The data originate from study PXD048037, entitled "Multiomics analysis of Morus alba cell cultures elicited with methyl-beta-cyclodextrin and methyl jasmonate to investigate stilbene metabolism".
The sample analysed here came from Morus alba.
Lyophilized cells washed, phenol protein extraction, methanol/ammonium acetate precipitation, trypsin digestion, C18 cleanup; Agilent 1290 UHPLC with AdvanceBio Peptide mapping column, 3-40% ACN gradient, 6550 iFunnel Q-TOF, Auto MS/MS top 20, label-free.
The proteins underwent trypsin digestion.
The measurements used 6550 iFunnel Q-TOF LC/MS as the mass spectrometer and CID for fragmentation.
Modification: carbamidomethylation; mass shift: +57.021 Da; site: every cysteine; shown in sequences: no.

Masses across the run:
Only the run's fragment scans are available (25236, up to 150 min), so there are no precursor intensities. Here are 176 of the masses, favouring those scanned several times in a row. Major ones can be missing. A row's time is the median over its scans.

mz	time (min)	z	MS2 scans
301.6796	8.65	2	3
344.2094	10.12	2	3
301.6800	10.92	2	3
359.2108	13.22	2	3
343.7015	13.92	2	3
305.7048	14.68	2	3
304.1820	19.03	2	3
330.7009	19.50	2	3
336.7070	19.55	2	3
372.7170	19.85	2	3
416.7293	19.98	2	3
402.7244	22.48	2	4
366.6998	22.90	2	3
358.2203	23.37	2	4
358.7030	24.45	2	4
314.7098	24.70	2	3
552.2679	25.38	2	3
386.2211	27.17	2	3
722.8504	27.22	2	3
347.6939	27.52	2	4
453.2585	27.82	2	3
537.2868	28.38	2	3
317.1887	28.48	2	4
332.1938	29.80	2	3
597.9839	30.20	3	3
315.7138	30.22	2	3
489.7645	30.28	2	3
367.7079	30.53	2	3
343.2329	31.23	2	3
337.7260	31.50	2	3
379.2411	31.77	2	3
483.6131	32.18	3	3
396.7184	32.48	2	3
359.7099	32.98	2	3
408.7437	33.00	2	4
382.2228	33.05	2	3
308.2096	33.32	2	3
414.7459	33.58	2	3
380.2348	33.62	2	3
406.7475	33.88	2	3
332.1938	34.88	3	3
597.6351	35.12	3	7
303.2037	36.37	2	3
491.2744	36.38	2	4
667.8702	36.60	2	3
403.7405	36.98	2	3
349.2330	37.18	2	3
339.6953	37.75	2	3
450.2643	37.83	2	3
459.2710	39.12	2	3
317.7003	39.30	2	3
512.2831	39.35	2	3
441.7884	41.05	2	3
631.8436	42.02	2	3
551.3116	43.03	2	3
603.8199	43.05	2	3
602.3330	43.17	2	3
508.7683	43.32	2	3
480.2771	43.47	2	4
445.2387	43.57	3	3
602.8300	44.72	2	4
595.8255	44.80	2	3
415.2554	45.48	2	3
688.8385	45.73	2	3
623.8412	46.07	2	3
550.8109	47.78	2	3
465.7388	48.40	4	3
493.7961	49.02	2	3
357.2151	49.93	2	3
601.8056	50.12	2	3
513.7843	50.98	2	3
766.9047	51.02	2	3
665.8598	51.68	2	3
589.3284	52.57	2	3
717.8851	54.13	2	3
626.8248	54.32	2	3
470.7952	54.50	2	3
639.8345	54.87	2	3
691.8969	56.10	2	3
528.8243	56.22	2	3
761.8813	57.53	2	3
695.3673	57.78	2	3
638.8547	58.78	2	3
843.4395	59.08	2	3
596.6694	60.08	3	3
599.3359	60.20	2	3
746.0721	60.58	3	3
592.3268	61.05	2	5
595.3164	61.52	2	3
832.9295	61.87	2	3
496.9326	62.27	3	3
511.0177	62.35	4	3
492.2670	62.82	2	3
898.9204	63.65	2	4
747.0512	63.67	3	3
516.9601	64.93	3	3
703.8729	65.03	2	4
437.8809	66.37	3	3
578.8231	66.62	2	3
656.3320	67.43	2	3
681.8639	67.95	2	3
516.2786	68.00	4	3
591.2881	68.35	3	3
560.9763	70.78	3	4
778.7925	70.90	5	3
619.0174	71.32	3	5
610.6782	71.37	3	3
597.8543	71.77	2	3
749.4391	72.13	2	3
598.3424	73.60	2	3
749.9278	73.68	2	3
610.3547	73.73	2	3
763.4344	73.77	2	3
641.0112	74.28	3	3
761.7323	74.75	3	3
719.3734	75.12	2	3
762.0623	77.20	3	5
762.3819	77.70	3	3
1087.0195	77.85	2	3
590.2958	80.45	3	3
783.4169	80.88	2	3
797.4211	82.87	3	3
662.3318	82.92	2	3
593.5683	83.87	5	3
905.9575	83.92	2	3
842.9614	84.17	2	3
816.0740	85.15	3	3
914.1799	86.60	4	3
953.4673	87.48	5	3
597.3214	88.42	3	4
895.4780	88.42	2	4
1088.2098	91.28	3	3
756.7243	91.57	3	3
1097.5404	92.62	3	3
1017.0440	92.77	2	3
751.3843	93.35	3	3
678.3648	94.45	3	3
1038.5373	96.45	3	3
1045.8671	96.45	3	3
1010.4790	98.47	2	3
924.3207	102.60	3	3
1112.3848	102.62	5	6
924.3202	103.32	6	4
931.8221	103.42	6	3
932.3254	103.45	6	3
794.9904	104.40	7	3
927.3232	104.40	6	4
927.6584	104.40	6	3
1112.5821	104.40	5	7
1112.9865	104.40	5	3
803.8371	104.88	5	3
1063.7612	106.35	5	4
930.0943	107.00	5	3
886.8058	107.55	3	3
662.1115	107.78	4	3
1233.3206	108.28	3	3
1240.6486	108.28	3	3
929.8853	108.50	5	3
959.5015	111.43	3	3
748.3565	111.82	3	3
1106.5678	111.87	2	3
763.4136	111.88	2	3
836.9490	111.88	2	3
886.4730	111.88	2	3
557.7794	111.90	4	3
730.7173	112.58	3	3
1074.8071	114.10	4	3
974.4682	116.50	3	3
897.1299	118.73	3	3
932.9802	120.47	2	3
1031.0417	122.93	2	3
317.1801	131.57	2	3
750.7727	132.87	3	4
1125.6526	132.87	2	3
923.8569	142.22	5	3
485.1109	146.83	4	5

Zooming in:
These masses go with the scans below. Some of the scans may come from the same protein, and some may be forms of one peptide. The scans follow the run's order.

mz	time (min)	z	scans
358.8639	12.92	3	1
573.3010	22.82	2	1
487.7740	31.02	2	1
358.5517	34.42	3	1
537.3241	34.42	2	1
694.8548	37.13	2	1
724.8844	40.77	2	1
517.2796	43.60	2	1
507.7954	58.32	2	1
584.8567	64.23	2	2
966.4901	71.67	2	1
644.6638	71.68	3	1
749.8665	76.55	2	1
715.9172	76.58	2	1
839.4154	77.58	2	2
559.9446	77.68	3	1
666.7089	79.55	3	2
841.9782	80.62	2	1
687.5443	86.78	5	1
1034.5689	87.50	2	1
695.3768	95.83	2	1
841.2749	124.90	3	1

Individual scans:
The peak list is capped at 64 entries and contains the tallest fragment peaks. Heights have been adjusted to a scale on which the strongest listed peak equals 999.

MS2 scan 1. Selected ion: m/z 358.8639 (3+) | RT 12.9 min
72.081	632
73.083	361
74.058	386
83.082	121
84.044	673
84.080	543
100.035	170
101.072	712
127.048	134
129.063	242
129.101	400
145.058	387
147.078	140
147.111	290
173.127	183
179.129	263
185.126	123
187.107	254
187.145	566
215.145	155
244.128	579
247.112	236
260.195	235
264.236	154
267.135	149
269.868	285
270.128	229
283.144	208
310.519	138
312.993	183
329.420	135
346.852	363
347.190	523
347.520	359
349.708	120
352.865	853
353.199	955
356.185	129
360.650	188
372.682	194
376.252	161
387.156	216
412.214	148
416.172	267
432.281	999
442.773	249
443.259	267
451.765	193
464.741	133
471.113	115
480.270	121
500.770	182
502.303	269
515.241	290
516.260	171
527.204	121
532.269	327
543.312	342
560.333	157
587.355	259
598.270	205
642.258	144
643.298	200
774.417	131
Peak assignments: 147.111 -> y1 +K; 74.058 -> y1(2+); 260.195 -> y2 +I; 432.281 -> y4 +TA; 560.333 -> y5 +Q; 774.417 -> y7 +DV; 451.765 -> y8(2+) +K; 416.172 -> b4; 515.241 -> b5 +V; 643.298 -> b6 +Q; 372.682 -> b7(2+) +T; 464.741 -> b9(2+) +AI; 129.101 -> y1-H2O; 543.312 -> y5-NH3; 443.259 -> y8-NH3(2+); 500.770 -> y9-NH3(2+); 283.144 -> b3-H2O; 145.058 -> a2; 352.865 -> prec-H2O(3+); 72.081 -> imm V; 84.044 -> imm Q-NH3; 84.080 -> imm K-NH3; 353.199 -> prec-H2O(3+) iso1
Peptide candidates:
- GDKDVQTAIK	0.99
Source protein: Tryptophan synthase (L484_017799, W9RBZ6, Morus notabilis)

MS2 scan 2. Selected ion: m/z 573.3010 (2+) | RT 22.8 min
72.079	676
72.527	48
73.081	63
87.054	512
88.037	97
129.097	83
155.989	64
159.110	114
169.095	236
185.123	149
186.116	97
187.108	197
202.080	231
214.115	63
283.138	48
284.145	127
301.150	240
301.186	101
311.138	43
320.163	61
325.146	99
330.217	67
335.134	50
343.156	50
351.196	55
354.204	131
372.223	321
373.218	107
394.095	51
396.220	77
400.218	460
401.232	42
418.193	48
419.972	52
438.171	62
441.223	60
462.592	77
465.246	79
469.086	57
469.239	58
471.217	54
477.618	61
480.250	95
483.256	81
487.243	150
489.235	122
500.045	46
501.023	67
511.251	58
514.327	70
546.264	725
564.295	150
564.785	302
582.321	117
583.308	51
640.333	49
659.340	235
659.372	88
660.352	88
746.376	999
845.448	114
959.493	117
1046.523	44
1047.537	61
Peak assignments: 489.235 -> y4; 546.264 -> y5 +G; 659.340 -> y6 +L; 746.376 -> y7 +S; 845.448 -> y8 +V; 959.493 -> y9 +N; 480.250 -> y9(2+); 1046.523 -> y10 +S; 187.108 -> b2 +VS; 301.150 -> b3 +N; 400.218 -> b4 +V; 487.243 -> b5 +S; 169.095 -> b2-H2O; 283.138 -> b3-H2O; 469.239 -> b5-H2O; 582.321 -> b6-H2O; 583.308 -> b6-NH3; 640.333 -> b7-NH3; 159.110 -> a2; 372.223 -> a4; 564.295 -> prec-H2O(2+); 564.785 -> prec-NH3(2+); 72.079 -> imm V; 87.054 -> imm N; 73.081 -> imm V iso1
Peptide candidates:
- VSNVSLGANER	0.99
Source protein: Protein vip1 (L484_017758, W9RDT5, Morus notabilis)

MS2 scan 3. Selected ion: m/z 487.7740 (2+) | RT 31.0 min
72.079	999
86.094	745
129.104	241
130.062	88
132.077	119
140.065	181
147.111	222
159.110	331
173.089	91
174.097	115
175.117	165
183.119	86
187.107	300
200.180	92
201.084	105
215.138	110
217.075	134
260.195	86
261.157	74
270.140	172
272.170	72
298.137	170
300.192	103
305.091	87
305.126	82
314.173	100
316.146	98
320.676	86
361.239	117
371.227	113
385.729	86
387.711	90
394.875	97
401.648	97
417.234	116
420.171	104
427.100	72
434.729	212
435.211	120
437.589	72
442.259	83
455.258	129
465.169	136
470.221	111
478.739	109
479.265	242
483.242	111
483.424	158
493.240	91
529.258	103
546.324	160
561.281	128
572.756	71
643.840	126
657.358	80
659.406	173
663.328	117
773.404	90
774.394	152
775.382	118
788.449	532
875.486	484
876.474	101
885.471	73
Peak assignments: 147.111 -> y1 +K; 260.195 -> y2 +L; 361.239 -> y3 +T; 546.324 -> y5 +NA; 659.406 -> y6 +L; 788.449 -> y7 +E; 875.486 -> y8 +S; 187.107 -> b2 +VS; 316.146 -> b3 +E; 385.729 -> y7-H2O(2+); 298.137 -> b3-H2O; 159.110 -> a2; 479.265 -> prec-NH3(2+); 173.089 -> internal-AT; 215.138 -> internal-TL; 72.079 -> imm V; 86.094 -> imm L/I
Peptide candidates:
- VSELNATLK	0.90
Source protein: Uncharacterized protein (L484_009331, W9R374, Morus notabilis)

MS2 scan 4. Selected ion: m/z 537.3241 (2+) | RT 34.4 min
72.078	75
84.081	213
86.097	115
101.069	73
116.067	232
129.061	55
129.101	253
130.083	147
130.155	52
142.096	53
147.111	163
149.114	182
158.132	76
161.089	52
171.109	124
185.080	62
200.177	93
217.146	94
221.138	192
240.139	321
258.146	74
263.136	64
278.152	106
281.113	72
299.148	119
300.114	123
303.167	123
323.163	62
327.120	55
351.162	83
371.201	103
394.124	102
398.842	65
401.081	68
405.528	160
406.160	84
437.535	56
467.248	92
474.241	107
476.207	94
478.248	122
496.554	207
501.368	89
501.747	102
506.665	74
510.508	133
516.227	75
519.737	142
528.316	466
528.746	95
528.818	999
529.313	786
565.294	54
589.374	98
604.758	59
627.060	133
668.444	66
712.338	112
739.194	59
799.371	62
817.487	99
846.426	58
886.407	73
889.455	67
Peak assignments: 147.111 -> y1 +K; 278.152 -> y2 +M; 589.374 -> y5 +VVL; 817.487 -> y7 +EV; 129.101 -> y1-H2O; 240.139 -> b2-NH3; 101.069 -> a1; 528.316 -> prec-H2O(2+); 528.818 -> prec-NH3(2+); 72.078 -> imm V; 84.081 -> imm K-NH3; 86.097 -> imm L/I
Peptide candidates:
- QKEVVVLMK	0.95
Source protein: MaUSP1-like protein (A0A9E8MGS8, Morus alba)

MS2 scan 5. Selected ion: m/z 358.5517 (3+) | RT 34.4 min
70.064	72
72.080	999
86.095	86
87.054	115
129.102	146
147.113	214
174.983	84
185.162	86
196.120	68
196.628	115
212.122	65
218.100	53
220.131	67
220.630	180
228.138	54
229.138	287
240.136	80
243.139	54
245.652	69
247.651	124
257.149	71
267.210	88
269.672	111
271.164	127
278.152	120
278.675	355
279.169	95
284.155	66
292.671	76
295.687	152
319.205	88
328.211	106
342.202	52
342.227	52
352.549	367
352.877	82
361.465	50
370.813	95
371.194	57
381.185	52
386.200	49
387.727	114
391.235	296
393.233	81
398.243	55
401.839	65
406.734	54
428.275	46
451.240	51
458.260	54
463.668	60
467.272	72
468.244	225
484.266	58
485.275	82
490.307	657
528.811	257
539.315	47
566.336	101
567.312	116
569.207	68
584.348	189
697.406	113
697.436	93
Peak assignments: 147.113 -> y1 +K; 278.152 -> y2 +M; 391.235 -> y3 +L; 196.120 -> y3(2+); 490.307 -> y4 +V; 245.652 -> y4(2+); 386.200 -> b3 +QKE; 485.275 -> b4 +V; 243.139 -> b4(2+); 584.348 -> b5 +V; 292.671 -> b5(2+); 342.202 -> b6(2+) +V; 129.102 -> y1-H2O; 240.136 -> b2-NH3; 468.244 -> b4-NH3; 566.336 -> b5-H2O; 567.312 -> b5-NH3; 284.155 -> b5-NH3(2+); 352.549 -> prec-H2O(3+); 352.877 -> prec-NH3(3+); 72.080 -> imm V; 86.095 -> imm L/I
Peptide candidates:
- QKEVVVLMK	0.99
Source protein: MaUSP1-like protein (A0A9E8MGS8, Morus alba)

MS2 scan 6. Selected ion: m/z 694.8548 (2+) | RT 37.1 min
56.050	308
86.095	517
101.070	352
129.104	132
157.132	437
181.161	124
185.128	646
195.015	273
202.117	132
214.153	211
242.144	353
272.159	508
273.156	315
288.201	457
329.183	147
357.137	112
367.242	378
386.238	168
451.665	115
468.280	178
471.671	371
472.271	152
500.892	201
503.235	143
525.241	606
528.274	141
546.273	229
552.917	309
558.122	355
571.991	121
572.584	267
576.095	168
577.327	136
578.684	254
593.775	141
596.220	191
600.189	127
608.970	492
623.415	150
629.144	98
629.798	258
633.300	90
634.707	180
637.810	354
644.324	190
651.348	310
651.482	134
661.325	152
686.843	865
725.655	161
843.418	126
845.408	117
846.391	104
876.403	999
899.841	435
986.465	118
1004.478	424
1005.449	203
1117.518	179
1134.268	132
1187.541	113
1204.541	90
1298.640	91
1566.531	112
Peak assignments: 288.201 -> y2 +LR; 876.403 -> y7; 185.128 -> b2 +LA; 272.159 -> b3 +S; 843.418 -> b8; 528.274 -> y4-H2O; 1187.541 -> y10-NH3; 629.798 -> y11-NH3(2+); 157.132 -> a2; 329.183 -> internal-SLQ; 86.095 -> imm L/I; 101.070 -> imm Q
Peptide candidates:
- LASLQSENEELR	0.99
Source protein: Uncharacterized protein (L484_009331, W9R374, Morus notabilis)

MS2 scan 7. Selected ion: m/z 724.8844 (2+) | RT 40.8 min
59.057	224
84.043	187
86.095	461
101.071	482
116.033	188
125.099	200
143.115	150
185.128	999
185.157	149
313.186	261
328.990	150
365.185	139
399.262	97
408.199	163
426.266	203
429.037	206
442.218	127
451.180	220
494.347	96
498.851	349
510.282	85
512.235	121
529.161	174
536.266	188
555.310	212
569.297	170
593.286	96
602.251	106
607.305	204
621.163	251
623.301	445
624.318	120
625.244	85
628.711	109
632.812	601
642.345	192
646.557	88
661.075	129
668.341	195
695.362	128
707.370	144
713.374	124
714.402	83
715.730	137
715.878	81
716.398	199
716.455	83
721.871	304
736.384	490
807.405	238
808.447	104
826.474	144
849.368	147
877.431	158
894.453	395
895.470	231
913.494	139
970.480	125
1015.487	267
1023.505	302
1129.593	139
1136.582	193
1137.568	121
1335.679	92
Peak assignments: 536.266 -> y5; 623.301 -> y6 +S; 736.384 -> y7 +L; 807.405 -> y8 +A; 894.453 -> y9 +S; 1023.505 -> y10 +E; 1136.582 -> y11 +L; 632.812 -> y12(2+) +Q; 1335.679 -> y13 +A; 668.341 -> y13(2+); 185.128 -> b2 +IA; 313.186 -> b3 +Q; 426.266 -> b4 +L; 555.310 -> b5 +E; 642.345 -> b6 +S; 713.374 -> b7 +A; 826.474 -> b8 +L; 913.494 -> b9 +S; 877.431 -> y9-NH3; 624.318 -> y12-NH3(2+); 695.362 -> b7-H2O; 808.447 -> b8-H2O; 715.878 -> prec-H2O(2+); 84.043 -> imm E-H2O; 86.095 -> imm L/I; 101.071 -> imm Q
Peptide candidates:
- IAQLESALSQSSSK	0.99
Source protein: Uncharacterized protein (L484_009331, W9R374, Morus notabilis)

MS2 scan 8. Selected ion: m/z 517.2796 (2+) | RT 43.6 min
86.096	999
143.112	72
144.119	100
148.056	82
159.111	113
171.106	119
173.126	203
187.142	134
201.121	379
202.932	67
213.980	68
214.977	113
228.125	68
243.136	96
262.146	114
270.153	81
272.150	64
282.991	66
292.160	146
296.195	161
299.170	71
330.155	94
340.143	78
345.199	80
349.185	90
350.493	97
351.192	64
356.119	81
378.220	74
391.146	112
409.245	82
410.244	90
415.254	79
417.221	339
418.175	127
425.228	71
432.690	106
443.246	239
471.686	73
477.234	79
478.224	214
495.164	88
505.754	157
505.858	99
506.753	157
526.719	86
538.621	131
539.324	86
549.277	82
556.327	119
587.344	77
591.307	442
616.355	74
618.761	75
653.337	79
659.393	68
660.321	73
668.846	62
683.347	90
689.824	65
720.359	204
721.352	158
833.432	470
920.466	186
Peak assignments: 262.146 -> y2 +SR; 349.185 -> y3 +S; 478.224 -> y4 +E; 591.307 -> y5 +L; 720.359 -> y6 +E; 833.432 -> y7 +L; 417.221 -> y7(2+); 920.466 -> y8 +S; 201.121 -> b2 +LS; 443.246 -> b4 +LE; 556.327 -> b5 +L; 296.195 -> b3-H2O; 173.126 -> a2; 415.254 -> a4; 86.096 -> imm L/I
Peptide candidates:
- LSLELESSR	0.99
Source protein: Uncharacterized protein (L484_009331, W9R374, Morus notabilis)

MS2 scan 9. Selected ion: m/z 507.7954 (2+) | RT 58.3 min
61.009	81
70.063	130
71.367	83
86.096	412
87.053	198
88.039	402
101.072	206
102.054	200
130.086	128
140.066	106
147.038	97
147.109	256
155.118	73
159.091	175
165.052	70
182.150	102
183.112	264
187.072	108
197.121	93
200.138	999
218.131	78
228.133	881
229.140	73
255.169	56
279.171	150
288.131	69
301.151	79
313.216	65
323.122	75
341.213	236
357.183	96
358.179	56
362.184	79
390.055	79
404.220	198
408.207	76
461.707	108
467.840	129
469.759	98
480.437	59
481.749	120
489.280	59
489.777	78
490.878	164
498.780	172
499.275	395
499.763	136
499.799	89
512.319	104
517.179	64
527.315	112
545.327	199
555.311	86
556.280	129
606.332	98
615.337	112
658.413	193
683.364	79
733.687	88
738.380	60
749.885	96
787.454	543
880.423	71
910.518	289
Peak assignments: 545.327 -> y5; 658.413 -> y6 +L; 787.454 -> y7 +E; 228.133 -> b2 +NL; 357.183 -> b3 +E; 130.086 -> y1-NH3; 527.315 -> y5-H2O; 200.138 -> a2; 498.780 -> prec-H2O(2+); 499.275 -> prec-NH3(2+); 86.096 -> imm L/I; 102.054 -> imm E
Peptide candidates:
- NLELEGLVK	0.90
Source protein: Uncharacterized protein (L484_009331, W9R374, Morus notabilis)

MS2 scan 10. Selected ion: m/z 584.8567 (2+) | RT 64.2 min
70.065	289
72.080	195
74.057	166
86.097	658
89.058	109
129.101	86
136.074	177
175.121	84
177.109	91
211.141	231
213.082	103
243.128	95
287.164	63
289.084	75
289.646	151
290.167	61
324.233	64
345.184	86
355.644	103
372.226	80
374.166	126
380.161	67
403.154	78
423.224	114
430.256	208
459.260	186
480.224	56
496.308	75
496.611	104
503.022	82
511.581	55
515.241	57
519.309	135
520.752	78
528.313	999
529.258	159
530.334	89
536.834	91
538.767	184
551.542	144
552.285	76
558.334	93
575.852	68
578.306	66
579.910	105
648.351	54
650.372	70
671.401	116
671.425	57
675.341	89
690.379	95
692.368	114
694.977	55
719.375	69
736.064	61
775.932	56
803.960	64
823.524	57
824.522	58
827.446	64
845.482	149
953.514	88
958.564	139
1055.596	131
Peak assignments: 175.121 -> y1 +R; 459.260 -> y4 +IGN; 558.334 -> y5 +V; 671.425 -> y6 +L; 845.482 -> y8 +SS; 958.564 -> y9 +L; 528.313 -> y10(2+) +P; 211.141 -> b2 +IP; 324.233 -> b3 +L; 823.524 -> b8; 519.309 -> y10-H2O(2+); 575.852 -> prec-H2O(2+); 70.065 -> imm P; 72.080 -> imm V; 86.097 -> imm L/I; 824.522 -> b8 iso1
Peptide candidates:
- IPLSSLVIGNR	0.99
Source protein: MaUSP1-like protein (A0A9E8MGS8, Morus alba)

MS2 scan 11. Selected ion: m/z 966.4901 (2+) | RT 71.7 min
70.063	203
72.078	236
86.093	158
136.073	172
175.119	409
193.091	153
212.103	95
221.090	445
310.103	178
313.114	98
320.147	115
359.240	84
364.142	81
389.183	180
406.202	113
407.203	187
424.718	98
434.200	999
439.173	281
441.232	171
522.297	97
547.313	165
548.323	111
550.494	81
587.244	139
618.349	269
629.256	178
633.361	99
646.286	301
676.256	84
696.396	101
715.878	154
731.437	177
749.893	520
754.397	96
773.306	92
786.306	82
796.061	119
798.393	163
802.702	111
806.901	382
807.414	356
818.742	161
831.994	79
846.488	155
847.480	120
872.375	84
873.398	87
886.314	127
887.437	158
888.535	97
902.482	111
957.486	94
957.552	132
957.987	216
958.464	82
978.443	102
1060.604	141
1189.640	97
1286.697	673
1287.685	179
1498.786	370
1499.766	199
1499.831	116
Peak assignments: 175.119 -> y1 +R; 359.240 -> y3 +IA; 547.313 -> y5 +ST; 618.349 -> y6 +A; 731.437 -> y7 +I; 1060.604 -> y10 +TLD; 1189.640 -> y11 +E; 1286.697 -> y12 +P; 1498.786 -> y14 +PD; 749.893 -> y14(2+); 806.901 -> y15(2+) +N; 221.090 -> b2 +YG; 434.200 -> b4 +VN; 646.286 -> b6 +PD; 872.375 -> b8 +PE; 522.297 -> y10-NH3(2+); 798.393 -> y15-NH3(2+); 629.256 -> b6-NH3; 957.486 -> prec-H2O(2+); 957.987 -> prec-NH3(2+); 212.103 -> internal-NP; 441.232 -> internal-PETL; 70.063 -> imm P; 72.078 -> imm V
Peptide candidates:
- YGVNPDPETLDIASTIAR	0.99
Source protein: MaUSP1-like protein (A0A9E8MGS8, Morus alba)

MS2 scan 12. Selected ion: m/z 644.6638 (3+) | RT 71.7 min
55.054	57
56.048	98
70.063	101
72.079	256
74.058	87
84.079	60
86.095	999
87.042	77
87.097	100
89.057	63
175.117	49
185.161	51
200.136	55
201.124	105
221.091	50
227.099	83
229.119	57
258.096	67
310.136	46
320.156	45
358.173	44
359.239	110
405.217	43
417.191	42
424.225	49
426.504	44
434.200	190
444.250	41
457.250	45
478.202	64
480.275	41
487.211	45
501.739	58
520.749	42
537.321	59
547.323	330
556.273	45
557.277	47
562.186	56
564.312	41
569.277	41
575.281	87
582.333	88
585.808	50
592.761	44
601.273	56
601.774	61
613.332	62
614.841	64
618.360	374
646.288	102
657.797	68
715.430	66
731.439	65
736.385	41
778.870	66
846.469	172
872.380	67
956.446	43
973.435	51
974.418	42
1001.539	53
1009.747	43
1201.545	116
Same neutral mass as scan 11, in a different charge state and at about the same time. The peaks in common include that scan's b4, b6, b8, y1, y3, y5, y6 and y7.
Peak assignments: 175.117 -> y1 +R; 359.239 -> y3 +IA; 547.323 -> y5 +ST; 618.360 -> y6 +A; 731.439 -> y7 +I; 846.469 -> y8 +D; 480.275 -> y9(2+) +L; 221.091 -> b2 +YG; 320.156 -> b3 +V; 434.200 -> b4 +N; 646.288 -> b6 +PD; 872.380 -> b8 +PE; 973.435 -> b9 +T; 1201.545 -> b11 +LD; 201.124 -> internal-LD-CO; 229.119 -> internal-LD; 70.063 -> imm P; 72.079 -> imm V; 86.095 -> imm L/I; 87.097 -> imm L/I iso1
Peptide candidates:
- YGVNPDPETLDIASTIAR	0.99
Source protein: MaUSP1-like protein (A0A9E8MGS8, Morus alba)

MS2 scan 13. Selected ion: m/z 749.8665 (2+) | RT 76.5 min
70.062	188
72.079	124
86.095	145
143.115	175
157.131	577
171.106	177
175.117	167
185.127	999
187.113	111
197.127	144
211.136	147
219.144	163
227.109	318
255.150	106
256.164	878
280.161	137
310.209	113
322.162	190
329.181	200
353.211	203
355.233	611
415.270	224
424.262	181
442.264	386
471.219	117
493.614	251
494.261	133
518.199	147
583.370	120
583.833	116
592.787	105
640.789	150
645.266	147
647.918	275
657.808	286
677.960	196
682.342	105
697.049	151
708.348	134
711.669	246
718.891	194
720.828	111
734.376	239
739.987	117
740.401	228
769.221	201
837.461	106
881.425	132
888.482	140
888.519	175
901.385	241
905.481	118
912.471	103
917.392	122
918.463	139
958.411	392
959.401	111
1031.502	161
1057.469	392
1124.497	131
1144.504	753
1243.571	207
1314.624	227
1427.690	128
Peak assignments: 175.117 -> y1 +R; 901.385 -> y6; 958.411 -> y7 +G; 1057.469 -> y8 +V; 1144.504 -> y9 +S; 1243.571 -> y10 +V; 1314.624 -> y11 +A; 657.808 -> y11(2+); 1427.690 -> y12 +I; 185.127 -> b2 +AI; 256.164 -> b3 +A; 355.233 -> b4 +V; 442.264 -> b5 +S; 157.131 -> a2; 72.079 -> imm V; 86.095 -> imm L/I
Peptide candidates:
- AIAVSVGDWYFDR	0.99
Source protein: Pectin acetylesterase (L484_013894, W9QNJ6, Morus notabilis)

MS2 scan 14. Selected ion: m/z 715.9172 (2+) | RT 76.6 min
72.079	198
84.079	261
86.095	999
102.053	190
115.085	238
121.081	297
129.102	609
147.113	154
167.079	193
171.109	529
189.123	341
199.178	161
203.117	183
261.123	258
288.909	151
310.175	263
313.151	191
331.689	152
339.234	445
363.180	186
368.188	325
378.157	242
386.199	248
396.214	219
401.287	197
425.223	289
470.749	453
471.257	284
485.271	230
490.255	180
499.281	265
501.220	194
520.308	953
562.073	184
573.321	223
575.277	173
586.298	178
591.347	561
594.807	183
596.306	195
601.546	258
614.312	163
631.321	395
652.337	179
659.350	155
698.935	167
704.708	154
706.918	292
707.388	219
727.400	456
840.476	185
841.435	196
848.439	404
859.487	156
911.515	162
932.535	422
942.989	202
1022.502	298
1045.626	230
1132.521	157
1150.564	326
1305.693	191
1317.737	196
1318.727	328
Peak assignments: 310.175 -> y2 +KY; 520.308 -> y4 +PI; 591.347 -> y5 +A; 932.535 -> y8 +DII; 1045.626 -> y9 +L; 1317.737 -> y12 +GSQ; 171.109 -> b2 +LG; 386.199 -> b4 +SQ; 499.281 -> b5 +L; 614.312 -> b6 +D; 727.400 -> b7 +I; 840.476 -> b8 +I; 911.515 -> b9 +A; 368.188 -> b4-H2O; 596.306 -> b6-H2O; 706.918 -> prec-H2O(2+); 84.079 -> imm K-NH3; 86.095 -> imm L/I
Peptide candidates:
- LGSQLDIIAPIKY	0.99
Source protein: 60S ribosomal protein L13a-4 (L484_021592, W9RXW8, Morus notabilis)

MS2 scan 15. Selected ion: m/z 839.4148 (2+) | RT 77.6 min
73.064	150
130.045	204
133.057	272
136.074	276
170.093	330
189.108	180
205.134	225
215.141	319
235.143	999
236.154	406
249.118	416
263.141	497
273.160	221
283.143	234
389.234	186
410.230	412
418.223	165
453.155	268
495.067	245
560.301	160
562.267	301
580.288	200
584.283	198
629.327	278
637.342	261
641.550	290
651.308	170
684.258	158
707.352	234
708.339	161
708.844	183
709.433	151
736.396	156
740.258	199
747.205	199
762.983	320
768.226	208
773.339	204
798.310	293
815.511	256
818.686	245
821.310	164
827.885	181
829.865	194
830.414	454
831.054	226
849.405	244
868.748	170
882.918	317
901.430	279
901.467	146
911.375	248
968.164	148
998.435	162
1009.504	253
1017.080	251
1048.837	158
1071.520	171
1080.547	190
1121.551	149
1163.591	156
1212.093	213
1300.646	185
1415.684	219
Peak assignments: 637.342 -> y6; 736.396 -> y7 +V; 1009.504 -> y9 +SW; 1080.547 -> y10 +A; 584.283 -> y11(2+) +S; 1415.684 -> y13 +FT; 708.339 -> y13(2+); 263.141 -> b2 +YV; 580.288 -> b5-H2O; 651.308 -> b6-H2O; 235.143 -> a2; 830.414 -> prec-H2O(2+); 136.074 -> imm Y; 708.844 -> y13(2+) iso1
Peptide candidates:
- YVFTSASWVTGAFNK	0.90
Source protein: Protein vip1 (L484_017758, W9RDT5, Morus notabilis)

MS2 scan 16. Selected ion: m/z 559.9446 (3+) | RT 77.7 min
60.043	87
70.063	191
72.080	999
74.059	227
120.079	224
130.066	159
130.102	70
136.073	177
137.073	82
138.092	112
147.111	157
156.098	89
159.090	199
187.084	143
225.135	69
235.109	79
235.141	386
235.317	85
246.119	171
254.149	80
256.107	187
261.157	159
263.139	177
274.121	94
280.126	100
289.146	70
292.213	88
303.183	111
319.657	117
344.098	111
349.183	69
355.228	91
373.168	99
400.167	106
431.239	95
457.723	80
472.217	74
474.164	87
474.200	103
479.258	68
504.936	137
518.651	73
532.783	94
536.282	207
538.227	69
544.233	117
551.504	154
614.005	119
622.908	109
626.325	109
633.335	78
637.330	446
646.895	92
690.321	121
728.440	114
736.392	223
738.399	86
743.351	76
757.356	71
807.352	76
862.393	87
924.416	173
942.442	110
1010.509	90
Same neutral mass as scan 15, at another charge and at about the same time. The peaks in common include that scan's b2, y6 and y7.
Peak assignments: 147.111 -> y1 +K; 74.059 -> y1(2+); 261.157 -> y2 +N; 479.258 -> y4 +AF; 536.282 -> y5 +G; 637.330 -> y6 +T; 736.392 -> y7 +V; 263.139 -> b2 +YV; 942.442 -> b8; 924.416 -> b8-H2O; 235.141 -> a2; 72.080 -> imm V; 120.079 -> imm F; 136.073 -> imm Y; 159.090 -> imm W
Peptide candidates:
- YVFTSASWVTGAFNK	0.99
Source protein: Protein vip1 (L484_017758, W9RDT5, Morus notabilis)

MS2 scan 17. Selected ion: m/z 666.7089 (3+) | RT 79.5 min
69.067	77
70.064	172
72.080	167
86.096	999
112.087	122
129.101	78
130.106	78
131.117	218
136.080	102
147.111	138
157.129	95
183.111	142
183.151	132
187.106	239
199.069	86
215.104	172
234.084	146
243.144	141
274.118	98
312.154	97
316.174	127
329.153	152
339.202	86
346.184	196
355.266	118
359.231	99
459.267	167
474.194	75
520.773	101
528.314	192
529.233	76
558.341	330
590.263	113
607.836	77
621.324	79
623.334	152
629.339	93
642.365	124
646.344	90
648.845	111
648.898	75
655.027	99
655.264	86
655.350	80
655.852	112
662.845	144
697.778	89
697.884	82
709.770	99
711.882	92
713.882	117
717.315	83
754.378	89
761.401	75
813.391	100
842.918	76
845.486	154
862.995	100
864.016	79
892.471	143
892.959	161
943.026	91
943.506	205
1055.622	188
Against scan 10, the neutral mass is about 829.41 Da heavier. The peaks in common include scan 10's y4, y5, y8 and y10(2+).
Peak assignments: 346.184 -> y3 +GNR; 459.267 -> y4 +I; 558.341 -> y5 +V; 845.486 -> y8 +SSL; 1055.622 -> y10 +PL; 528.314 -> y10(2+); 648.898 -> y12(2+) +KI; 862.995 -> y16(2+); 943.026 -> y17(2+) +C; 274.118 -> b2 +IC; 474.194 -> b4 +EA; 943.506 -> b8; 520.773 -> b9(2+) +P; 329.153 -> y3-NH3; 813.391 -> b7-NH3; 655.350 -> b12-H2O(2+); 711.882 -> b13-H2O(2+); 70.064 -> imm P; 72.080 -> imm V; 86.096 -> imm L/I; 112.087 -> imm R-NH3; 655.852 -> b12-H2O(2+) iso1
Peptide candidates:
- ICEAIDKIPLSSLVIGNR	0.99
Source protein: MaUSP1-like protein (A0A9E8MGS8, Morus alba)

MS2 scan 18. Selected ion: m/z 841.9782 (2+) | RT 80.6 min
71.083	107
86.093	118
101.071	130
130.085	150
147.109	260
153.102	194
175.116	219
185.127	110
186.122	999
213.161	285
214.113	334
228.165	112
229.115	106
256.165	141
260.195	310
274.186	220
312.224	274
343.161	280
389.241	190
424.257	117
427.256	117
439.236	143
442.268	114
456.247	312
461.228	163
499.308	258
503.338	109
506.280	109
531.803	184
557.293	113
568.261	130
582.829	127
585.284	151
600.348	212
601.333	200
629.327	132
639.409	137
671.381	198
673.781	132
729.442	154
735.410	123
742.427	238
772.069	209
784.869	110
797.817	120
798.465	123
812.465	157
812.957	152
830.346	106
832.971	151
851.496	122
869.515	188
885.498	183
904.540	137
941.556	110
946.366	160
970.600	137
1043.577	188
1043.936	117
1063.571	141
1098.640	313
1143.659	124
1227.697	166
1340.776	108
Peak assignments: 260.195 -> y2 +LK; 389.241 -> y3 +E; 729.442 -> y6 +NLL; 970.600 -> y8 +QL; 1098.640 -> y9 +Q; 1227.697 -> y10 +E; 1340.776 -> y11 +L; 735.410 -> y12(2+) +E; 343.161 -> b3 +NVE; 456.247 -> b4 +L; 585.284 -> b5 +E; 130.085 -> y1-NH3; 568.261 -> b5-NH3; 186.122 -> a2; 557.293 -> a5; 832.971 -> prec-H2O(2+); 101.071 -> imm Q
Peptide candidates:
- NVELEQQLNLLELK	0.90
Source protein: Uncharacterized protein (L484_009331, W9R374, Morus notabilis)
Likely interfering peptide: VLVDIVSAAAAATPGLGR [z=2] - 213.161 -> b2; 427.256 -> b4; 600.348 -> y6; 639.409 -> b6; 671.381 -> y7

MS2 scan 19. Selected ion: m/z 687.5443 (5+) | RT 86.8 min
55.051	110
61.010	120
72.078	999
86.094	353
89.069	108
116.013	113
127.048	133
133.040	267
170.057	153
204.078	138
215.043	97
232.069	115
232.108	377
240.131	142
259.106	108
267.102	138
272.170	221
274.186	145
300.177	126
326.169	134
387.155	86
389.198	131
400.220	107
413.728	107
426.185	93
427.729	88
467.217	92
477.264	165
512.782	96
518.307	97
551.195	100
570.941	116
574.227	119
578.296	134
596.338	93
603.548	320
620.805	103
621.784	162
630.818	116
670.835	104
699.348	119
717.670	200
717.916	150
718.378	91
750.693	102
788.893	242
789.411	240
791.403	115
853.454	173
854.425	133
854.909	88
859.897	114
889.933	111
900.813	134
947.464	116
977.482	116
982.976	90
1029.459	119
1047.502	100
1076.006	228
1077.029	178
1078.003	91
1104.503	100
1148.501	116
Peak assignments: 274.186 -> y2 +VR; 788.893 -> y13(2+); 854.425 -> y14(2+) +M; 889.933 -> y15(2+) +A; 1047.502 -> y19(2+); 1076.006 -> y20(2+) +G; 717.670 -> y20(3+); 750.693 -> y21(3+) +V; 853.454 -> b8; 621.784 -> y10-NH3(2+); 854.909 -> b18-NH3(2+); 259.106 -> internal-GSN; 86.094 -> imm L/I
Peptide candidates:
- WGGKPDVLVACVGGGSNAMGLFHEFVDDKDVR as its M+1 isotope	0.65
- other	0.35
Source protein: Tryptophan synthase (L484_017799, W9RBZ6, Morus notabilis), if the peptide is right

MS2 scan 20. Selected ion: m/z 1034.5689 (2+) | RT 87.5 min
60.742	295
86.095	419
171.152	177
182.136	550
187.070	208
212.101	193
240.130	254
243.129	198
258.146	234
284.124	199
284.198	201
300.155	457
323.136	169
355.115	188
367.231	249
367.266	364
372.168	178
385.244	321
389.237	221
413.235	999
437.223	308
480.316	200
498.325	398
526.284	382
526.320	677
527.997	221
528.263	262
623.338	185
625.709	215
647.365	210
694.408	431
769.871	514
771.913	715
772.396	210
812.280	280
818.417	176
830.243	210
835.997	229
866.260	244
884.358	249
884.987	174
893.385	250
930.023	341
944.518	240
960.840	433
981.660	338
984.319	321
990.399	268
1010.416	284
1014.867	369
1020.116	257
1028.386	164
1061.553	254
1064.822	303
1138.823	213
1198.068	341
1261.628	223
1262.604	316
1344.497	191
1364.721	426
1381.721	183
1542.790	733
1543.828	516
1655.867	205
Peak assignments: 389.237 -> y3 +LEK; 623.338 -> y5 +AY; 944.518 -> y8 +HAL; 1261.628 -> y11 +ETS; 1542.790 -> y14 +PAL; 771.913 -> y14(2+); 1655.867 -> y15 +I; 884.987 -> y16(2+) +I; 243.129 -> b2 +LE; 300.155 -> b3 +G; 413.235 -> b4 +I; 526.320 -> b5 +I; 694.408 -> b7 +PA; 258.146 -> y2-H2O; 385.244 -> a4; 498.325 -> a5; 86.095 -> imm L/I
Peptide candidates:
- LEGIIPALETSHALAYLEK	0.90
Source protein: Tryptophan synthase (L484_017799, W9RBZ6, Morus notabilis)

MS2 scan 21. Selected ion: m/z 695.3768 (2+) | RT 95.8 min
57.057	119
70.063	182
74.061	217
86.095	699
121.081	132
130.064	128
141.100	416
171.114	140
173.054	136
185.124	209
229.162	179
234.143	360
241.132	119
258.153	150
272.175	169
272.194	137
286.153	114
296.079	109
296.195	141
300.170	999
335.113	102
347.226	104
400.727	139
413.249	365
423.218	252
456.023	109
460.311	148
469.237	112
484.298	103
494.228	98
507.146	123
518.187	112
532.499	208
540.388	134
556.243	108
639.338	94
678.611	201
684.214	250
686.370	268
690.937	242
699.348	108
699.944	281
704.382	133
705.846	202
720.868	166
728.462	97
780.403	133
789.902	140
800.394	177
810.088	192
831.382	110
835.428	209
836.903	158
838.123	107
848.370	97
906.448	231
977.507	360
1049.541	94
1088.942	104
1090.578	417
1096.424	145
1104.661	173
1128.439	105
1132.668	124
Peak assignments: 234.143 -> y2 +SK; 347.226 -> y3 +L; 460.311 -> y4 +L; 704.382 -> y6 +ED; 835.428 -> y7 +M; 906.448 -> y8 +A; 977.507 -> y9 +A; 1090.578 -> y10 +L; 300.170 -> b2 +IW; 413.249 -> b3 +L; 484.298 -> b4 +A; 686.370 -> b6 +AM; 272.175 -> a2; 86.095 -> imm L/I
Peptide candidates:
- IWLAAMEDLLSK	0.99
Source protein: Pectin acetylesterase (L484_013894, W9QNJ6, Morus notabilis)

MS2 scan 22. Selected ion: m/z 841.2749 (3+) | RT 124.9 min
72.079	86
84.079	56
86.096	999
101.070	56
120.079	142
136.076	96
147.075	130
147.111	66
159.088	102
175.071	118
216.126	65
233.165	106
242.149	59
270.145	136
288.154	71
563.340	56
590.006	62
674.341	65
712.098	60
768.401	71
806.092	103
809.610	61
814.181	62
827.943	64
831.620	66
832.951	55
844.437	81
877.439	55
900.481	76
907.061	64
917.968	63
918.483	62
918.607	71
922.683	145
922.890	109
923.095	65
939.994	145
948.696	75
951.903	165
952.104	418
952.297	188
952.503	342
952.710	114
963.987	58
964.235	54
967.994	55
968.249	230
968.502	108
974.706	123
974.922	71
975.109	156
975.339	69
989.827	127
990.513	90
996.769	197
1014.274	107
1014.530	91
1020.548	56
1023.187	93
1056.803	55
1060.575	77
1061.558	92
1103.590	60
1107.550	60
Peak assignments: none made
Peptide candidates: unassigned

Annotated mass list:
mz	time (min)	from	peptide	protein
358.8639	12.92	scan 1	GDKDVQTAIK	Tryptophan synthase (W9RBZ6)
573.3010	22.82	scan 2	VSNVSLGANER	Protein vip1 (W9RDT5)
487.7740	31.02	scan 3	VSELNATLK	Uncharacterized protein (W9R374)
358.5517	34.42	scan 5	QKEVVVLMK	MaUSP1-like protein (A0A9E8MGS8)
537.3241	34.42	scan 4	QKEVVVLMK	MaUSP1-like protein (A0A9E8MGS8)
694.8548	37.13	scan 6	LASLQSENEELR	Uncharacterized protein (W9R374)
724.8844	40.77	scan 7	IAQLESALSQSSSK	Uncharacterized protein (W9R374)
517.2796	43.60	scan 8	LSLELESSR	Uncharacterized protein (W9R374)
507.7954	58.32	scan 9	NLELEGLVK	Uncharacterized protein (W9R374)
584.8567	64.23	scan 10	IPLSSLVIGNR	MaUSP1-like protein (A0A9E8MGS8)
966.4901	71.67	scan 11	YGVNPDPETLDIASTIAR	MaUSP1-like protein (A0A9E8MGS8)
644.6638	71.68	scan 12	YGVNPDPETLDIASTIAR	MaUSP1-like protein (A0A9E8MGS8)
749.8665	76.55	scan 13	AIAVSVGDWYFDR	Pectin acetylesterase (W9QNJ6)
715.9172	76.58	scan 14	LGSQLDIIAPIKY	60S ribosomal protein L13a-4 (W9RXW8)
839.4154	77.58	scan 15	YVFTSASWVTGAFNK	Protein vip1 (W9RDT5)
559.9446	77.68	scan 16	YVFTSASWVTGAFNK	Protein vip1 (W9RDT5)
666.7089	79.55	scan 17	ICEAIDKIPLSSLVIGNR	MaUSP1-like protein (A0A9E8MGS8)
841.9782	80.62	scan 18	NVELEQQLNLLELK	Uncharacterized protein (W9R374)
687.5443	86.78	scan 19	WGGKPDVLVACVGGGSNAMGLFHEFVDDKDVR as its M+1 isotope (uncertain)	Tryptophan synthase (W9RBZ6), if the peptide is right
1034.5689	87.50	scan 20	LEGIIPALETSHALAYLEK	Tryptophan synthase (W9RBZ6)
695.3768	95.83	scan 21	IWLAAMEDLLSK	Pectin acetylesterase (W9QNJ6)
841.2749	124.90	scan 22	unlabelled	-

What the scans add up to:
- Scans 1 and 20: 2 peptides of Tryptophan synthase (L484_017799, W9RBZ6, Morus notabilis). These scans cover residues 420-438 and 457-466 of its 552 residues. Scan 19 may belong here too.
- Scans 2, 15 and 16: 2 peptides of Protein vip1 (L484_017758, W9RDT5, Morus notabilis). These scans cover residues 18-28 and 215-229 of its 291 residues.
- Scans 3, 6, 7, 8, 9 and 18: 6 peptides of Uncharacterized protein (L484_009331, W9R374, Morus notabilis). These scans cover residues 193-201, 480-488, 515-528, 543-551, 571-584 and 869-880 of its 1381 residues.
- Scans 4, 5, 10, 11, 12 and 17: 4 peptides of MaUSP1-like protein (A0A9E8MGS8, Morus alba). These scans cover residues 75-101 and 111-128 of its 166 residues.
- Scans 13 and 21: 2 peptides of Pectin acetylesterase (L484_013894, W9QNJ6, Morus notabilis). These scans cover residues 174-185 and 281-293 of its 315 residues.